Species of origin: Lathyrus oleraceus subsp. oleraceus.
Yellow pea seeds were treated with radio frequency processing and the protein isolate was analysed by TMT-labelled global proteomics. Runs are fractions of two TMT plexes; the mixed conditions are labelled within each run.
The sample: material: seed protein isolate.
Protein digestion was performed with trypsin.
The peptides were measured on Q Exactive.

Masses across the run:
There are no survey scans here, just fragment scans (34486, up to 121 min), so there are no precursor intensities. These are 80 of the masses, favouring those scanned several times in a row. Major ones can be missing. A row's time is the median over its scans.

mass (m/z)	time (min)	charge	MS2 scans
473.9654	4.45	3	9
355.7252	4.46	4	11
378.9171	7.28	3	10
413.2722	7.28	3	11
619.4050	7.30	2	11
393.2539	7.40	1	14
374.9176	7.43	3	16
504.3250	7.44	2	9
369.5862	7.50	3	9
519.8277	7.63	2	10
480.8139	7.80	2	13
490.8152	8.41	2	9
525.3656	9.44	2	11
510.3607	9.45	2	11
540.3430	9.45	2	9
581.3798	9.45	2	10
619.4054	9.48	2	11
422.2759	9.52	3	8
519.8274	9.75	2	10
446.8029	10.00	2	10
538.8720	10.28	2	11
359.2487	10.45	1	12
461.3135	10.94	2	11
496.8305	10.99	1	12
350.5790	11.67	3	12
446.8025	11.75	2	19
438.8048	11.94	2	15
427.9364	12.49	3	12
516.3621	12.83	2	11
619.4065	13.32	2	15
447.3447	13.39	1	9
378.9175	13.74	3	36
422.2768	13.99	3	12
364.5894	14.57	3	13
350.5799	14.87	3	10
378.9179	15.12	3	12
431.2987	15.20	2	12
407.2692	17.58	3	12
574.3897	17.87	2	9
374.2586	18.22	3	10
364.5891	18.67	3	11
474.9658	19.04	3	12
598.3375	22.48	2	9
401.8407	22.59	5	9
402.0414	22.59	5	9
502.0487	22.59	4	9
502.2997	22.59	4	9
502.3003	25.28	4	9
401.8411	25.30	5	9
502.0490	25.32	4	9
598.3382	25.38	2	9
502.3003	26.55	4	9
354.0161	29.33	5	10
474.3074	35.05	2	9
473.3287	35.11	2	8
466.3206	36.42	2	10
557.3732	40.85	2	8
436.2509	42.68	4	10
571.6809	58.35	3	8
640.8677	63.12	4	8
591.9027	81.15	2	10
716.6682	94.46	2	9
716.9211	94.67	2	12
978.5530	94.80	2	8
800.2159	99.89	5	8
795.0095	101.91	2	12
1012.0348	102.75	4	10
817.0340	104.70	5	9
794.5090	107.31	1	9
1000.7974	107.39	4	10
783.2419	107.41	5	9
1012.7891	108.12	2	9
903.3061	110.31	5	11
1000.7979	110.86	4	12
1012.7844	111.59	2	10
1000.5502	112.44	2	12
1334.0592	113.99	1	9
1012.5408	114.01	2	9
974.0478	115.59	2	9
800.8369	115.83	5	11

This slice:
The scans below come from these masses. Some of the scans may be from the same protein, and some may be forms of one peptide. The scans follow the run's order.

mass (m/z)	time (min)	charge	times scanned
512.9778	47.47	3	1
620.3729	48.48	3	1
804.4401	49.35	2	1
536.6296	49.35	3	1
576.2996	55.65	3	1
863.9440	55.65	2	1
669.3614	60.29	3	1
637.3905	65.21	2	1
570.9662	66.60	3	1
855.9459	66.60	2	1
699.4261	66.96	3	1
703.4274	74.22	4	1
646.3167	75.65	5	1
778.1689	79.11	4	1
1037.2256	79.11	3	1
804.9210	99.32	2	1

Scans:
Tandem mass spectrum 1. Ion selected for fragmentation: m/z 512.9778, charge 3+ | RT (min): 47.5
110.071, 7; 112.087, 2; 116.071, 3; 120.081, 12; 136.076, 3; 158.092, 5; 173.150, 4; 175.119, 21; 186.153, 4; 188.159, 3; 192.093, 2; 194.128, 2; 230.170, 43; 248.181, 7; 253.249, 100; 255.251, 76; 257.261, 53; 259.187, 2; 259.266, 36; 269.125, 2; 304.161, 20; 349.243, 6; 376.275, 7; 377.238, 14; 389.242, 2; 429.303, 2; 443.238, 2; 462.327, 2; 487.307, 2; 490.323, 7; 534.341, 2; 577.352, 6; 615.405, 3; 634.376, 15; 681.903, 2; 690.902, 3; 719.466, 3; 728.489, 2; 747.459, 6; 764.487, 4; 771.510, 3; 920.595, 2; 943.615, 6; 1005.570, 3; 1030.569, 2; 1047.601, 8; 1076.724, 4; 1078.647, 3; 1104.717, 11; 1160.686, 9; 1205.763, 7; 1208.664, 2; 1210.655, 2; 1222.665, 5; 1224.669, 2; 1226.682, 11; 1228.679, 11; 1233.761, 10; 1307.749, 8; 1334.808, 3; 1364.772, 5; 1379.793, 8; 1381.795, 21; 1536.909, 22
Best candidate: [TMT6plex]-FLSGLK[TMT6plex]EER
Conf.: 99%
Peak identities:
mz,ion
112.087,Imm-R-NH3
120.081,Imm-F
158.092,y1-NH3
175.119,y1
230.170,intact tag
304.161,y2
349.243,a1
377.238,b1
462.327,a2
490.323,b2
577.352,b3
615.405,int(SGLK[TMT6plex])
634.376,b4
681.903,b8(2+)
719.466,a5
747.459,b5
1030.569,y7-NH3
1047.601,y7
1076.724,a6
1104.717,b6
1160.686,y8
1205.763,a7
1233.761,b7
1536.909,precursor

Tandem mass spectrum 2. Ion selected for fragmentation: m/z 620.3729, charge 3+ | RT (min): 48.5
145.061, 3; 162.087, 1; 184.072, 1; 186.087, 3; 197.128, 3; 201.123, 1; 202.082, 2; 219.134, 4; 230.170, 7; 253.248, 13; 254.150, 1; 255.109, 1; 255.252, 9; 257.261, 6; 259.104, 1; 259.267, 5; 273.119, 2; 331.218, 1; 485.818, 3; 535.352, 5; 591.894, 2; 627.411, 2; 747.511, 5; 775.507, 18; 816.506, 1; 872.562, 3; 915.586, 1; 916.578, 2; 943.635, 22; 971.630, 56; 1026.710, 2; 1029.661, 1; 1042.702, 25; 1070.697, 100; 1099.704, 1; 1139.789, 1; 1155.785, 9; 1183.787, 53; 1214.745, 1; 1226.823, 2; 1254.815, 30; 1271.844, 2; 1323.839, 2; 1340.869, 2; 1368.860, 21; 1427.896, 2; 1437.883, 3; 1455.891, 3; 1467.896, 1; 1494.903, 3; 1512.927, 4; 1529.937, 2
Best candidate: [TMT6plex]-TSK[TMT6plex]PVVIANSGQLS
Conf.: 99%
Peak identities:
mz,ion
145.061,int(SG)
184.072,int(NS-H2O)
186.087,int(AN)
197.128,int(PV)
201.123,y2-H2O
202.082,int(NS)
219.134,y2
230.170,intact tag
255.109,int(ANS-H2O)
259.104,int(NSG)
273.119,int(ANS)
331.218,b1
747.511,a3
775.507,b3
872.562,b4
943.635,a5
971.630,b5
1042.702,a6
1070.697,b6
1155.785,a7
1183.787,b7
1226.823,a8
1254.815,b8
1340.869,a9
1368.860,b9
1427.896,a10
1437.883,b10-H2O
1455.891,b10
1494.903,b11-H2O
1512.927,b11

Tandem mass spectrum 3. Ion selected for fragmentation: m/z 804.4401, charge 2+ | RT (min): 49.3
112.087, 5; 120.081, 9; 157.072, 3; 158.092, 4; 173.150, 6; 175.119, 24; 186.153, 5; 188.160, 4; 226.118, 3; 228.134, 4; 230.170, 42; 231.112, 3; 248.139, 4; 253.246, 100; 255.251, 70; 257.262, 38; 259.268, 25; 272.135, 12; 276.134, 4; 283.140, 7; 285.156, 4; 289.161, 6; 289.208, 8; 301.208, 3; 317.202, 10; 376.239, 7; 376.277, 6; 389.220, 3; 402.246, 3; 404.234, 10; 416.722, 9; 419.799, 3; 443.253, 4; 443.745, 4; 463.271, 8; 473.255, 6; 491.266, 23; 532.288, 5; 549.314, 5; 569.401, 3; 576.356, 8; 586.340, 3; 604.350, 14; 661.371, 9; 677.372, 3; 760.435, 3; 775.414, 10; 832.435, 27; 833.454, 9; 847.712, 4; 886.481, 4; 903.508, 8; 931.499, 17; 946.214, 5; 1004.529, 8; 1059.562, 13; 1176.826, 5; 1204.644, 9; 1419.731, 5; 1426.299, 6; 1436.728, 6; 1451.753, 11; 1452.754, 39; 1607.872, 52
Best candidate: [TMT6plex]-SSSIGNGVQFLNR
Conf.: 99%
Peak identities:
mz,ion
112.087,Imm-R-NH3
120.081,Imm-F
158.092,y1-NH3
175.119,y1
230.170,intact tag
272.135,y2-NH3
285.156,int(IGN)
289.161,y2
289.208,a1
317.202,b1
376.239,a2
389.220,int(QFL)
402.246,y3
404.234,b2
463.271,a3
473.255,b3-H2O
491.266,b3
532.288,y4-NH3
549.314,y4
576.356,a4
586.340,b4-H2O
604.350,b4
661.371,b5
677.372,y5
775.414,b6
832.435,b7
833.454,y7
903.508,a8
931.499,b8
1004.529,y9
1059.562,b9
1204.644,y11
1607.872,precursor

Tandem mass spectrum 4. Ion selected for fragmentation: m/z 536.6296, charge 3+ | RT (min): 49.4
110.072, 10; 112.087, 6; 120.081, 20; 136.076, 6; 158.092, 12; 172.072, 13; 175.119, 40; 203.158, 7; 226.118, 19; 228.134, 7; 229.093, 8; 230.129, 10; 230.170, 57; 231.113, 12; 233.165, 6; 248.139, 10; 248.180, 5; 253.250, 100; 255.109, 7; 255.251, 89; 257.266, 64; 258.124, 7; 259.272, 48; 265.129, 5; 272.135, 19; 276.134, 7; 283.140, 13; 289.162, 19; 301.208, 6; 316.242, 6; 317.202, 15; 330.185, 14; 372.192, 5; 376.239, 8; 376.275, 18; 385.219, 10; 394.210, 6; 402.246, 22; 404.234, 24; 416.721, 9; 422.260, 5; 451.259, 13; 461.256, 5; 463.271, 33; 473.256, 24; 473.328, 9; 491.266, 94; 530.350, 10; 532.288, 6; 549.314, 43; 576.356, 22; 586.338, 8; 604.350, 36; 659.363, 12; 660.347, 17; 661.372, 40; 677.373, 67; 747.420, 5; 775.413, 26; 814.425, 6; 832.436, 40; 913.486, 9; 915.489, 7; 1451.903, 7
The same neutral mass as scan 3, in a different charge state and at about the same time. Shared peaks include scan 3's b5, b6, b7, y1, y2, y3, y4 and y5.
Best candidate: [TMT6plex]-SSSIGNGVQFLNR
Conf.: 99%
Peak identities:
mz,ion
112.087,Imm-R-NH3
120.081,Imm-F
158.092,y1-NH3
172.072,int(GN)
175.119,y1
228.134,int(VQ)
229.093,int(GNG)
230.170,intact tag
248.139,int(QF-CO)
272.135,y2-NH3
276.134,int(QF)
289.162,y2
317.202,b1
376.239,a2
385.219,y3-NH3
402.246,y3
404.234,b2
463.271,a3
473.256,b3-H2O
491.266,b3
532.288,y4-NH3
549.314,y4
576.356,a4
586.338,b4-H2O
604.350,b4
660.347,y5-NH3
661.372,b5
677.373,y5
747.420,a6
775.413,b6
814.425,b7-H2O
832.436,b7
913.486,b8-H2O

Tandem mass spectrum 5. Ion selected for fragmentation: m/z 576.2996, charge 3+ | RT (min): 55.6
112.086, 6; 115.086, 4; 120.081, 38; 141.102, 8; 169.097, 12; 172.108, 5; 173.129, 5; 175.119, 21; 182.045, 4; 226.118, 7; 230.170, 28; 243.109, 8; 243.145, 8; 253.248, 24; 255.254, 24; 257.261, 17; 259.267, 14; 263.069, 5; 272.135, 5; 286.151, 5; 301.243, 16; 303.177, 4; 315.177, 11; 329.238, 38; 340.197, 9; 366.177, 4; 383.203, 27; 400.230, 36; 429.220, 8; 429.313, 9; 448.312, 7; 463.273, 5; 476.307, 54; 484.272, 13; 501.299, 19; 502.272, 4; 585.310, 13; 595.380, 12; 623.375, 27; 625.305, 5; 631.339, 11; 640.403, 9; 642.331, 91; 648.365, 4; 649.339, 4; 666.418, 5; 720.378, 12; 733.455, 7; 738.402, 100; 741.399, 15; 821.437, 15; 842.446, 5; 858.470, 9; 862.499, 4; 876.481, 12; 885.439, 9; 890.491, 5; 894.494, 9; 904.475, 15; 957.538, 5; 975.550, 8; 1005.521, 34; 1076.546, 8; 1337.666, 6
Best candidate: [TMT6plex]-VFFDM[Oxidation]TVGGQPAGR
Conf.: 99%
Peak identities:
mz,ion
112.086,Imm-R-NH3
120.081,Imm-F
141.102,int(PA-CO)
169.097,int(PA)
175.119,y1
226.118,int(QP)
230.170,intact tag
243.109,int(GGQ)
263.069,int(DM[Oxidation])
286.151,y3-NH3
301.243,a1
303.177,y3
329.238,b1
383.203,y4-NH3
400.230,y4
448.312,a2
476.307,b2
585.310,y6
595.380,a3
623.375,b3
625.305,y7-NH3
642.331,y7
738.402,b4
741.399,y8
821.437,b5-CH4SO
842.446,y9
885.439,b5
Probable second peptide in the scan: [TMT6plex]-RDFLEDAFNVNR, 3+, precursor 575.64. Ions: b2 501.299, y4 502.272, b3 648.365, y5 649.339, y6 720.378, b5 890.491, b6 1005.521, b9 1337.666

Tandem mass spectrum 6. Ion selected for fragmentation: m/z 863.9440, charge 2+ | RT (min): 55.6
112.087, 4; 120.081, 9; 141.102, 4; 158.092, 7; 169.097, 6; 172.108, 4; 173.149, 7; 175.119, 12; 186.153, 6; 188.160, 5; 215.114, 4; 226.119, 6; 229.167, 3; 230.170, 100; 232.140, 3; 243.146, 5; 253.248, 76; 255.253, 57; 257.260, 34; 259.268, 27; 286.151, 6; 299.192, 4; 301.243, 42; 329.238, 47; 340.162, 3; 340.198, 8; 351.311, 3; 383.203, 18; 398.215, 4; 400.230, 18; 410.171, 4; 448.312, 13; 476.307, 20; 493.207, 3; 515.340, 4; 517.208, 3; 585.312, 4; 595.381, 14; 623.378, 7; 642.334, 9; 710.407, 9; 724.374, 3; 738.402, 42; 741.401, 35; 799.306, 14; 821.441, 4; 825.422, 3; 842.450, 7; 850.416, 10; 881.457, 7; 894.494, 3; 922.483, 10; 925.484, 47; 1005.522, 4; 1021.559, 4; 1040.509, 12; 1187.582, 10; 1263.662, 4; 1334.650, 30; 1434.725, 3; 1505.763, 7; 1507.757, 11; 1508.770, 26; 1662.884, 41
Same neutral mass as scan 5, in a different charge state and at about the same time. Shared peaks include scan 5's b3, b4, y1, y4, y6, y7, y8 and y9.
Best candidate: [TMT6plex]-VFFDM[Oxidation]TVGGQPAGR
Conf.: 99%
Peak identities:
mz,ion
112.087,Imm-R-NH3
120.081,Imm-F
158.092,y1-NH3
175.119,y1
215.114,y2-NH3
226.119,int(PAG)
230.170,intact tag
232.140,y2
286.151,y3-NH3
301.243,a1
329.238,b1
340.162,int(GGQP)
383.203,y4-NH3
400.230,y4
410.171,int(FFD)
448.312,a2
476.307,b2
585.312,y6
595.381,a3
623.378,b3
642.334,y7
710.407,a4
724.374,y8-NH3
738.402,b4
741.401,y8
821.441,b5-CH4SO
825.422,y9-NH3
842.450,y9
922.483,b6-CH4SO
925.484,y10-CH4SO
1021.559,b7-CH4SO
1040.509,y11-CH4SO
1187.582,y12-CH4SO
1263.662,b10-CH4SO
1334.650,y13-CH4SO

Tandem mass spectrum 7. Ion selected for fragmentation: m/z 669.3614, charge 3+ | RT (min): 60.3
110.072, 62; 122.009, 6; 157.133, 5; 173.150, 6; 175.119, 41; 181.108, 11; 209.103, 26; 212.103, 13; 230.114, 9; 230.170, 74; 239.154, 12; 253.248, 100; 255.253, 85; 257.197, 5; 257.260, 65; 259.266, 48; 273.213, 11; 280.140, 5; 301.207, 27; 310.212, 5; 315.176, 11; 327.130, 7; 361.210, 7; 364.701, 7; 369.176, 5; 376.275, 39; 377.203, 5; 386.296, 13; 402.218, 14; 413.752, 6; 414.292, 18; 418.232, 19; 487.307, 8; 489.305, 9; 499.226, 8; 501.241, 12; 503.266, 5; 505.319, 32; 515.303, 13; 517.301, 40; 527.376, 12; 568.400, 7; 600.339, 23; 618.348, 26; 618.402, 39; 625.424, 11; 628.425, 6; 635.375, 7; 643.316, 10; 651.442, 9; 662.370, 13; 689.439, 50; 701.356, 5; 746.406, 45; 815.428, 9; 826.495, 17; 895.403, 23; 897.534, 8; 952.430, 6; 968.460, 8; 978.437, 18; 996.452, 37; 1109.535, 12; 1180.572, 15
Best candidate: [+229.1629]-MGVTQC[+45.9877]TIAHALEK[+229.1629]
Conf.: 90%
Peak identities:
mz,ion
110.072,Imm-H
181.108,int(AH-CO)
209.103,int(AH)
212.103,int(TQ-H2O)
230.114,int(TQ)
230.170,intact tag
280.140,int(AHA)
361.210,b1
376.275,y1
413.752,y5(2+)
418.232,b2
487.307,y2-H2O
489.305,a3
505.319,y2
517.301,b3
600.339,b4-H2O
618.348,b4
618.402,y3
689.439,y4
746.406,b5
826.495,y5
895.403,b6
897.534,y6
968.460,a7
978.437,b7-H2O
996.452,b7
1109.535,b8
1180.572,b9

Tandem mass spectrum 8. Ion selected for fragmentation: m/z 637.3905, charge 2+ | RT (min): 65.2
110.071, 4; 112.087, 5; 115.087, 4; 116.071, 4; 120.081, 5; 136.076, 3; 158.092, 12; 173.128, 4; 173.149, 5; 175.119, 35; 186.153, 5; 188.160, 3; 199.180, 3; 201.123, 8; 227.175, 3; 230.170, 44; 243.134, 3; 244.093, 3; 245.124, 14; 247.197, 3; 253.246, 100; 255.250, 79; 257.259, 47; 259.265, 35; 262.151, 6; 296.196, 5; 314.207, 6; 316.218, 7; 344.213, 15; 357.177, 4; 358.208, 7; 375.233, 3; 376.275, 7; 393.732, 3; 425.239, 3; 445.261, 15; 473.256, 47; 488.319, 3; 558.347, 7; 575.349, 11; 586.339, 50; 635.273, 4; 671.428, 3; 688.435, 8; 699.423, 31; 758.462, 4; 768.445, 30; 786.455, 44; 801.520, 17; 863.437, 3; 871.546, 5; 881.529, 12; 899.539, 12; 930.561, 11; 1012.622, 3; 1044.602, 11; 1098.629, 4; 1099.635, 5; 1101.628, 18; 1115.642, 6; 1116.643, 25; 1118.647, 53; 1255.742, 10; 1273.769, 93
Best candidate: [TMT6plex]-NELISLLSR
Conf.: 99%
Peak identities:
mz,ion
112.087,Imm-R-NH3
158.092,y1-NH3
175.119,y1
230.170,intact tag
245.124,y2-NH3
262.151,y2
296.196,int(LIS-H2O)
314.207,int(LIS)
316.218,a1
344.213,b1
358.208,y3-NH3
375.233,y3
445.261,a2
473.256,b2
488.319,y4
558.347,a3
575.349,y5
586.339,b3
671.428,a4
688.435,y6
699.423,b4
758.462,a5
768.445,b5-H2O
786.455,b5
801.520,y7
871.546,a6
881.529,b6-H2O
899.539,b6
930.561,y8
1012.622,b7
1273.769,precursor

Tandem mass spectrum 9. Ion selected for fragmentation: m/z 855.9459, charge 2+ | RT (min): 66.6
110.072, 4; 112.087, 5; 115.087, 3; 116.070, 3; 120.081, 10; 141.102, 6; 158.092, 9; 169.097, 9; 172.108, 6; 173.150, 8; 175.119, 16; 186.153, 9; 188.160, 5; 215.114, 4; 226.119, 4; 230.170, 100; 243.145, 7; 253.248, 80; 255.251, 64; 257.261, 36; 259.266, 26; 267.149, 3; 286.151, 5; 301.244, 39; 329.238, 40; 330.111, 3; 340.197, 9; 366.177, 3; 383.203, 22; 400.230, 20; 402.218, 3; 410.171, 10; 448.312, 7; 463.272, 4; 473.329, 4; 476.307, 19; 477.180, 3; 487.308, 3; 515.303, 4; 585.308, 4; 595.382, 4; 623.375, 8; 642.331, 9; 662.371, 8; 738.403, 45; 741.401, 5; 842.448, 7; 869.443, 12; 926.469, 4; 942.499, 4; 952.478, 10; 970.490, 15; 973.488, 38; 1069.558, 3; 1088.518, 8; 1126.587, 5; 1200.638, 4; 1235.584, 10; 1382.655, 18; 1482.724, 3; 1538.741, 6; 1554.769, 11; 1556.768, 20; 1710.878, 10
Against scan 6, this peptide measures about 16.00 Da lighter. Shared peaks include scan 6's b3, b4, y1, y4, y6, y7, y8 and y9.
Best candidate: [TMT6plex]-VFFDMTVGGQPAGR
Conf.: 99%
Peak identities:
mz,ion
112.087,Imm-R-NH3
120.081,Imm-F
141.102,int(PA-CO)
158.092,y1-NH3
169.097,int(PA)
175.119,y1
215.114,y2-NH3
226.119,int(QP)
230.170,intact tag
286.151,y3-NH3
301.244,a1
329.238,b1
383.203,y4-NH3
400.230,y4
410.171,int(FFD)
448.312,a2
476.307,b2
585.308,y6
595.382,a3
623.375,b3
642.331,y7
738.403,b4
741.401,y8
842.448,y9
869.443,b5
942.499,a6
952.478,b6-H2O
970.490,b6
973.488,y10
1069.558,b7
1088.518,y11
1126.587,b8
1235.584,y12
1382.655,y13
1710.878,precursor

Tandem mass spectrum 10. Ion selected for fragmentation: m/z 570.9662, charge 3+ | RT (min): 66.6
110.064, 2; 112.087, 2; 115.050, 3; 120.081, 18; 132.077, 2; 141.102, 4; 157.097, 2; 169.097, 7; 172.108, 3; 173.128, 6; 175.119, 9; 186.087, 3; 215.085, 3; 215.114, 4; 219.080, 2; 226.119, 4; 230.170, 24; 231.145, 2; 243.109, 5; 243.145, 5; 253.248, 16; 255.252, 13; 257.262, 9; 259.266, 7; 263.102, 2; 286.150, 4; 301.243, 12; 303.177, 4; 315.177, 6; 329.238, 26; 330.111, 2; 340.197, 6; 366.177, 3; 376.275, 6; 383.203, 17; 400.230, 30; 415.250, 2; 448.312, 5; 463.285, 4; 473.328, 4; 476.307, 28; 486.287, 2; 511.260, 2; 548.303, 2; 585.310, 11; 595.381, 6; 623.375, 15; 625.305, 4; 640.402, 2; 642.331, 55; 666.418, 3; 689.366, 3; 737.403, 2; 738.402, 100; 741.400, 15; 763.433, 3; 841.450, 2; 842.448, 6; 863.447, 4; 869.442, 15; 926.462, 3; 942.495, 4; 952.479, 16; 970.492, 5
The same neutral mass as scan 9, in a different charge state and at about the same time. The peaks in common include that scan's b5, b6, y1, y4, y6, y7, y8 and y9.
Best candidate: [TMT6plex]-VFFDMTVGGQPAGR
Conf.: 99%
Peak identities:
mz,ion
112.087,Imm-R-NH3
115.050,int(GG)
120.081,Imm-F
141.102,int(PA-CO)
157.097,int(VG)
169.097,int(PA)
175.119,y1
186.087,int(GQ)
215.114,y2-NH3
226.119,int(QP)
230.170,intact tag
243.109,int(GGQ)
263.102,int(FD)
286.150,y3-NH3
301.243,a1
303.177,y3
329.238,b1
383.203,y4-NH3
400.230,y4
448.312,a2
476.307,b2
511.260,y5-NH3
585.310,y6
595.381,a3
623.375,b3
625.305,y7-NH3
642.331,y7
738.402,b4
741.400,y8
841.450,a5
842.448,y9
869.442,b5
942.495,a6
952.479,b6-H2O
970.492,b6

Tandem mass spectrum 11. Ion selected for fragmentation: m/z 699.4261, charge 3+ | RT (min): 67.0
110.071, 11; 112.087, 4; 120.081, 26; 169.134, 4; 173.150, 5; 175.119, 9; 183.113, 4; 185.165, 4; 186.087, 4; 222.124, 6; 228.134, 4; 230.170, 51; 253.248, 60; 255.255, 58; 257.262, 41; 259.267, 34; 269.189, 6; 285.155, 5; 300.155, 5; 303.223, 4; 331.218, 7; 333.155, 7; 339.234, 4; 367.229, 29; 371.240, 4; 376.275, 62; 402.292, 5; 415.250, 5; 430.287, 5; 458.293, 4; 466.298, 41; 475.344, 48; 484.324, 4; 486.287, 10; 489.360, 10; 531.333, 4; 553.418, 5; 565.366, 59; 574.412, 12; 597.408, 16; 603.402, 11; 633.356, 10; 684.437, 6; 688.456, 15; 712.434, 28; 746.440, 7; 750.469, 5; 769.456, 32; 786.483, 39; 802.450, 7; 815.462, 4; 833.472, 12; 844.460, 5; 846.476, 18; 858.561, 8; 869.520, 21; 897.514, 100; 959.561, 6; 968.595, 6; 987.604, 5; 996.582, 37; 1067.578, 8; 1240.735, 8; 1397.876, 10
Best candidate: [TMT6plex]-HVVFGQVIEGLNVVK[TMT6plex]
Conf.: 99%
Peak identities:
mz,ion
110.071,Imm-H
120.081,Imm-F
186.087,int(GQ)
228.134,int(QV)
230.170,intact tag
285.155,int(GQV)
300.155,int(IEG)
333.155,int(FGQ)
339.234,a1
367.229,b1
376.275,y1
466.298,b2
475.344,y2
565.366,b3
574.412,y3
684.437,a4
688.456,y4
712.434,b4
769.456,b5
858.561,y6
869.520,a6
897.514,b6
987.604,y7
996.582,b7

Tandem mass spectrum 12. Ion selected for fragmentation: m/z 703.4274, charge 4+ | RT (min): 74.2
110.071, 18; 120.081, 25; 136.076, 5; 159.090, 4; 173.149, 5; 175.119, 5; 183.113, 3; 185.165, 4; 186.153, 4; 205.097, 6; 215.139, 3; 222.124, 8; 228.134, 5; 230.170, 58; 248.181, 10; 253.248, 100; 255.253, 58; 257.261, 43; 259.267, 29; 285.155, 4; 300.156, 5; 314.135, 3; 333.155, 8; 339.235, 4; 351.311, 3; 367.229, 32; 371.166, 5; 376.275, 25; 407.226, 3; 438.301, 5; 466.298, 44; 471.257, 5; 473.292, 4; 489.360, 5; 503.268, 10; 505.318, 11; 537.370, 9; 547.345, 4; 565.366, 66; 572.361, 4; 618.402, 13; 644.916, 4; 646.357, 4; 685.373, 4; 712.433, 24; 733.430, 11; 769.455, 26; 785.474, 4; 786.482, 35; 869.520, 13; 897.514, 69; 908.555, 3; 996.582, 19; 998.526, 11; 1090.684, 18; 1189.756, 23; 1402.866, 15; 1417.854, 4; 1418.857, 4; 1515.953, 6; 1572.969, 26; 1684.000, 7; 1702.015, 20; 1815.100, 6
Against scan 11, the neutral mass is about 714.42 Da heavier. The peaks in common include scan 11's b1, b2, b3, b4, b5, b6, b7 and y1. Shifted by that mass: that scan's y2 to 1189.756 (y6 here), y4 to 1402.866 (y8 here), y6 to 1572.969 (y10 here), y7 to 1702.015 (y11 here).
Best candidate: [TMT6plex]-HVVFGQVIEGLNVVK[TMT6plex]DIEK[TMT6plex]
Conf.: 99%
Peak identities:
mz,ion
110.071,Imm-H
120.081,Imm-F
205.097,int(FG)
228.134,int(QV)
230.170,intact tag
285.155,int(GQV)
300.156,int(IEG)
333.155,int(FGQ)
339.235,a1
367.229,b1
376.275,y1
438.301,a2
466.298,b2
473.292,int(K[TMT6plex]D)
505.318,y2
537.370,a3
565.366,b3
572.361,int(VK[TMT6plex]D)
618.402,y3
644.916,y7(2+)
712.433,b4
733.430,y4
769.455,b5
869.520,a6
897.514,b6
996.582,b7
1090.684,y5
1189.756,y6
1402.866,y8
1515.953,y9
1572.969,y10
1684.000,y11-H2O
1702.015,y11
1815.100,y12

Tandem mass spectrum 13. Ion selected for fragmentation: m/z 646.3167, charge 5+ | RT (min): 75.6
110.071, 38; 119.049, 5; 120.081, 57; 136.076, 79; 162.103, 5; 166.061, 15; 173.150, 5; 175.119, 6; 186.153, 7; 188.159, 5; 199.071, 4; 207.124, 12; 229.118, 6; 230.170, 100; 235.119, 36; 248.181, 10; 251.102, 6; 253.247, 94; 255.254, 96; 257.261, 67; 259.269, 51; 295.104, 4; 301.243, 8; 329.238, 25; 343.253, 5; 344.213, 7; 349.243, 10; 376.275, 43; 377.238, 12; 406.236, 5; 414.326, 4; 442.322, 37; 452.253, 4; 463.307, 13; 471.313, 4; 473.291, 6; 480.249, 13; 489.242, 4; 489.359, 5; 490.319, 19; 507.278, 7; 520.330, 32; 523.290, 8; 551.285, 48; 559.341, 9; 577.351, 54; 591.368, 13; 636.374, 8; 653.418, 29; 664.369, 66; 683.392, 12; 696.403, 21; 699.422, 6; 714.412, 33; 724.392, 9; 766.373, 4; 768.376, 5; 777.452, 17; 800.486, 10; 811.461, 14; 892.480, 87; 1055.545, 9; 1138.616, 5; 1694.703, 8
Best candidate: [+229.1629]-VIPNFM[+15.9949]C[+45.9877]QGGDFTAGNGTGGESIYGSK[+229.1629]
Conf.: 90%
Peak identities:
mz,ion
120.081,Imm-F
136.076,Imm-Y
230.170,intact tag
301.243,a1
329.238,b1
376.275,y1
414.326,a2
442.322,b2
463.307,y2
520.330,y3
653.418,b4
683.392,y4
800.486,b5

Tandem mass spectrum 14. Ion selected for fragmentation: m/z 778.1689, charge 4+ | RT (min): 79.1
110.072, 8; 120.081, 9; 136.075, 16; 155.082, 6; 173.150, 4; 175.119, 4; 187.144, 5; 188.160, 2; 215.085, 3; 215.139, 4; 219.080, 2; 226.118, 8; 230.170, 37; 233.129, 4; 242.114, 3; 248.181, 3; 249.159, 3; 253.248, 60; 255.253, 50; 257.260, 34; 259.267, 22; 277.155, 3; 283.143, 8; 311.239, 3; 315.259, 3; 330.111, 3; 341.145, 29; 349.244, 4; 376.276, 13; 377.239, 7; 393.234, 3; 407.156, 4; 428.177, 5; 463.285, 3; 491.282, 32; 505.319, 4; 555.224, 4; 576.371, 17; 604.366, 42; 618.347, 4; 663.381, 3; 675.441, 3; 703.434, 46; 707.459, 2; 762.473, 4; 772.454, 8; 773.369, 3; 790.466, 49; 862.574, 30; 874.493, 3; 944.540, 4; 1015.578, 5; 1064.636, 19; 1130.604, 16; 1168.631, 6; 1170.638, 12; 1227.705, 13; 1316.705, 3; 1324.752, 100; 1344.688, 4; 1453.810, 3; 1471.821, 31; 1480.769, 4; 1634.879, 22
Best candidate: [TMT6plex]-FNIVSPGADMTIYFPYSDK[TMT6plex]EK[TMT6plex]
Conf.: 99%
Peak identities:
mz,ion
120.081,Imm-F
136.075,Imm-Y
155.082,int(PG)
187.144,int(TI-CO)
215.139,int(TI)
226.118,int(PGA)
230.170,intact tag
242.114,int(SPG)
249.159,int(IY-CO)
277.155,int(IY)
341.145,int(PGAD)
349.244,a1
376.276,y1
377.239,b1
463.285,a2
491.282,b2
505.319,y2
576.371,a3
604.366,b3
675.441,a4
703.434,b4
762.473,a5
772.454,b5-H2O
790.466,b5
862.574,y3
874.493,y10(2+)
944.540,b7
1015.578,b8
1064.636,y5
1130.604,b9
1227.705,y6
1324.752,y7
1344.688,b11-H2O
1453.810,y8-H2O
1471.821,y8
1634.879,y9

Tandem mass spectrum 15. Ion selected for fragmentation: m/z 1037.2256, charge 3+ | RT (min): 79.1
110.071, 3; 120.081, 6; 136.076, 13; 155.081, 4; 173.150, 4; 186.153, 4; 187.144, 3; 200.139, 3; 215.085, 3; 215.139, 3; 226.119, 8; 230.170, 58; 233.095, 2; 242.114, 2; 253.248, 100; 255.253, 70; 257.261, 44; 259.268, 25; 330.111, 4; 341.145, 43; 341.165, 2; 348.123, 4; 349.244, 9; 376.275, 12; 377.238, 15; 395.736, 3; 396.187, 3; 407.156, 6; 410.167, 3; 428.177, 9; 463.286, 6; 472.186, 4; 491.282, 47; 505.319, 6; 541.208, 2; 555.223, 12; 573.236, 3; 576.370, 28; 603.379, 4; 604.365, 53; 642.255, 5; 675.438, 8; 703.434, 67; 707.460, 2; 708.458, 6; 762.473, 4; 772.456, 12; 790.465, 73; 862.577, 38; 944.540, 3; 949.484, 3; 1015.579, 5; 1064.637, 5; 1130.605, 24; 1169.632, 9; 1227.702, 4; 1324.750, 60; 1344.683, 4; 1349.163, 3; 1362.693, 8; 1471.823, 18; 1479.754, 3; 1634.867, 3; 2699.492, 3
The same neutral mass as scan 14, in a different charge state and at about the same time. The peaks in common include scan 14's b9, y1, y2, y3, y5, y6, y7 and y8.
Best candidate: [TMT6plex]-FNIVSPGADMTIYFPYSDK[TMT6plex]EK[TMT6plex]
Conf.: 99%
Peak identities:
mz,ion
120.081,Imm-F
136.076,Imm-Y
155.081,int(PG)
187.144,int(TI-CO)
215.085,int(MT-H2O)
215.139,int(TI)
226.119,int(PGA)
230.170,intact tag
233.095,int(MT)
242.114,int(SPG)
330.111,int(DMT-H2O)
341.145,int(PGAD)
348.123,int(DMT)
349.244,a1
376.275,y1
377.238,b1
463.286,a2
472.186,int(PGADM)
491.282,b2
505.319,y2
573.236,int(PGADMT)
576.370,a3
604.365,b3
675.438,a4
703.434,b4
762.473,a5
772.456,b5-H2O
790.465,b5
862.577,y3
944.540,b7
949.484,int(PYSDK[TMT6plex]E)
1015.579,b8
1064.637,y5
1130.605,b9
1227.702,y6
1324.750,y7
1344.683,b11-H2O
1362.693,b11
1471.823,y8

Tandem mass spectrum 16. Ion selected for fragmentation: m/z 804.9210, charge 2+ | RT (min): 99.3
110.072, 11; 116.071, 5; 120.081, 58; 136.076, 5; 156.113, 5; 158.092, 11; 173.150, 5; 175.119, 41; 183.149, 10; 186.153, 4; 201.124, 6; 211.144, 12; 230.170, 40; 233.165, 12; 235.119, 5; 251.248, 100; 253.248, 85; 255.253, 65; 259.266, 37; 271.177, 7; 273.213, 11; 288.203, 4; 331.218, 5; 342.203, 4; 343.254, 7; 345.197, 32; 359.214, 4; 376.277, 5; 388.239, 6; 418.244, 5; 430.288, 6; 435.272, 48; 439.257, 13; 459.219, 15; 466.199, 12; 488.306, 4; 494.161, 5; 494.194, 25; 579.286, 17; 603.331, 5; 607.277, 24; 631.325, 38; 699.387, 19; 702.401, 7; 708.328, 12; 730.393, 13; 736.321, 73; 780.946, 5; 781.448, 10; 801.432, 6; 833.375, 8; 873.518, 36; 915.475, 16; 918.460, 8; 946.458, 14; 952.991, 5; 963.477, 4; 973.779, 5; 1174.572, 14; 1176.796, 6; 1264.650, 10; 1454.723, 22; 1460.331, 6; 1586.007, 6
Best candidate: [+229.1629]-DC[+45.9877]LEPLLDFLR
Conf.: 90%
Peak identities:
mz,ion
120.081,Imm-F
158.092,y1-NH3
175.119,y1
230.170,intact tag
271.177,y2-NH3
288.203,y2
342.203,int(LLD)
345.197,b1
418.244,y3-NH3
435.272,y3
439.257,int(PLLD)
466.199,a2
494.194,b2
579.286,a3
607.277,b3
708.328,a4
736.321,b4
833.375,b5
873.518,y7
918.460,a6
946.458,b6
1174.572,b8
1264.650,y10

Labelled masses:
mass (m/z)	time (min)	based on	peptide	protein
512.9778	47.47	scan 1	[TMT6plex]-FLSGLK[TMT6plex]EER	6-phosphogluconate dehydrogenase, decarboxylating (A0A9D4VGJ8)
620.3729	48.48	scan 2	[TMT6plex]-TSK[TMT6plex]PVVIANSGQLS	Peptidyl-prolyl cis-trans isomerase (A0A9D4VQB0)
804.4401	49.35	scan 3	[TMT6plex]-SSSIGNGVQFLNR	SUS2
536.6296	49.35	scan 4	[TMT6plex]-SSSIGNGVQFLNR	SUS2
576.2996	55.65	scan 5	[TMT6plex]-VFFDM[Oxidation]TVGGQPAGR	Peptidyl-prolyl cis-trans isomerase (A0A9D4VQB0)
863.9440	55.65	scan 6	[TMT6plex]-VFFDM[Oxidation]TVGGQPAGR	Peptidyl-prolyl cis-trans isomerase (A0A9D4VQB0)
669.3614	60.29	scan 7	[+229.1629]-MGVTQC[+45.9877]TIAHALEK[+229.1629]	SUS2
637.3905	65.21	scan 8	[TMT6plex]-NELISLLSR	SUS2
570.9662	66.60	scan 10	[TMT6plex]-VFFDMTVGGQPAGR	Peptidyl-prolyl cis-trans isomerase (A0A9D4VQB0)
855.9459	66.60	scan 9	[TMT6plex]-VFFDMTVGGQPAGR	Peptidyl-prolyl cis-trans isomerase (A0A9D4VQB0)
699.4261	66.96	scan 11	[TMT6plex]-HVVFGQVIEGLNVVK[TMT6plex]	Peptidyl-prolyl cis-trans isomerase (A0A9D4VQB0)
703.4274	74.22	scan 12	[TMT6plex]-HVVFGQVIEGLNVVK[TMT6plex]DIEK[TMT6plex]	Peptidyl-prolyl cis-trans isomerase (A0A9D4VQB0)
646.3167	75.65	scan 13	[+229.1629]-VIPNFM[+15.9949]C[+45.9877]QGGDFTAGNGTGGESIYGSK[+229.1629]	Peptidyl-prolyl cis-trans isomerase (A0A9D4VQB0)
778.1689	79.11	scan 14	[TMT6plex]-FNIVSPGADMTIYFPYSDK[TMT6plex]EK[TMT6plex]	SUS2
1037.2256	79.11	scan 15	[TMT6plex]-FNIVSPGADMTIYFPYSDK[TMT6plex]EK[TMT6plex]	SUS2
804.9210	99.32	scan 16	[+229.1629]-DC[+45.9877]LEPLLDFLR	SUS2

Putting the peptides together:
- Scans 2, 5, 6, 9, 10, 11, 12 and 13: 5 peptides of Peptidyl-prolyl cis-trans isomerase (KIW84_074055, A0A9D4VQB0). These scans cover residues 6-19, 63-89, 133-151 and 159-172 of its 172 residues.
- Scans 3, 4, 7, 8, 14, 15 and 16: 5 peptides of Sucrose synthase 2 (SUS2, O24301). These scans cover residues 26-34, 153-165, 176-186, 430-443 and 522-542 of its 809 residues.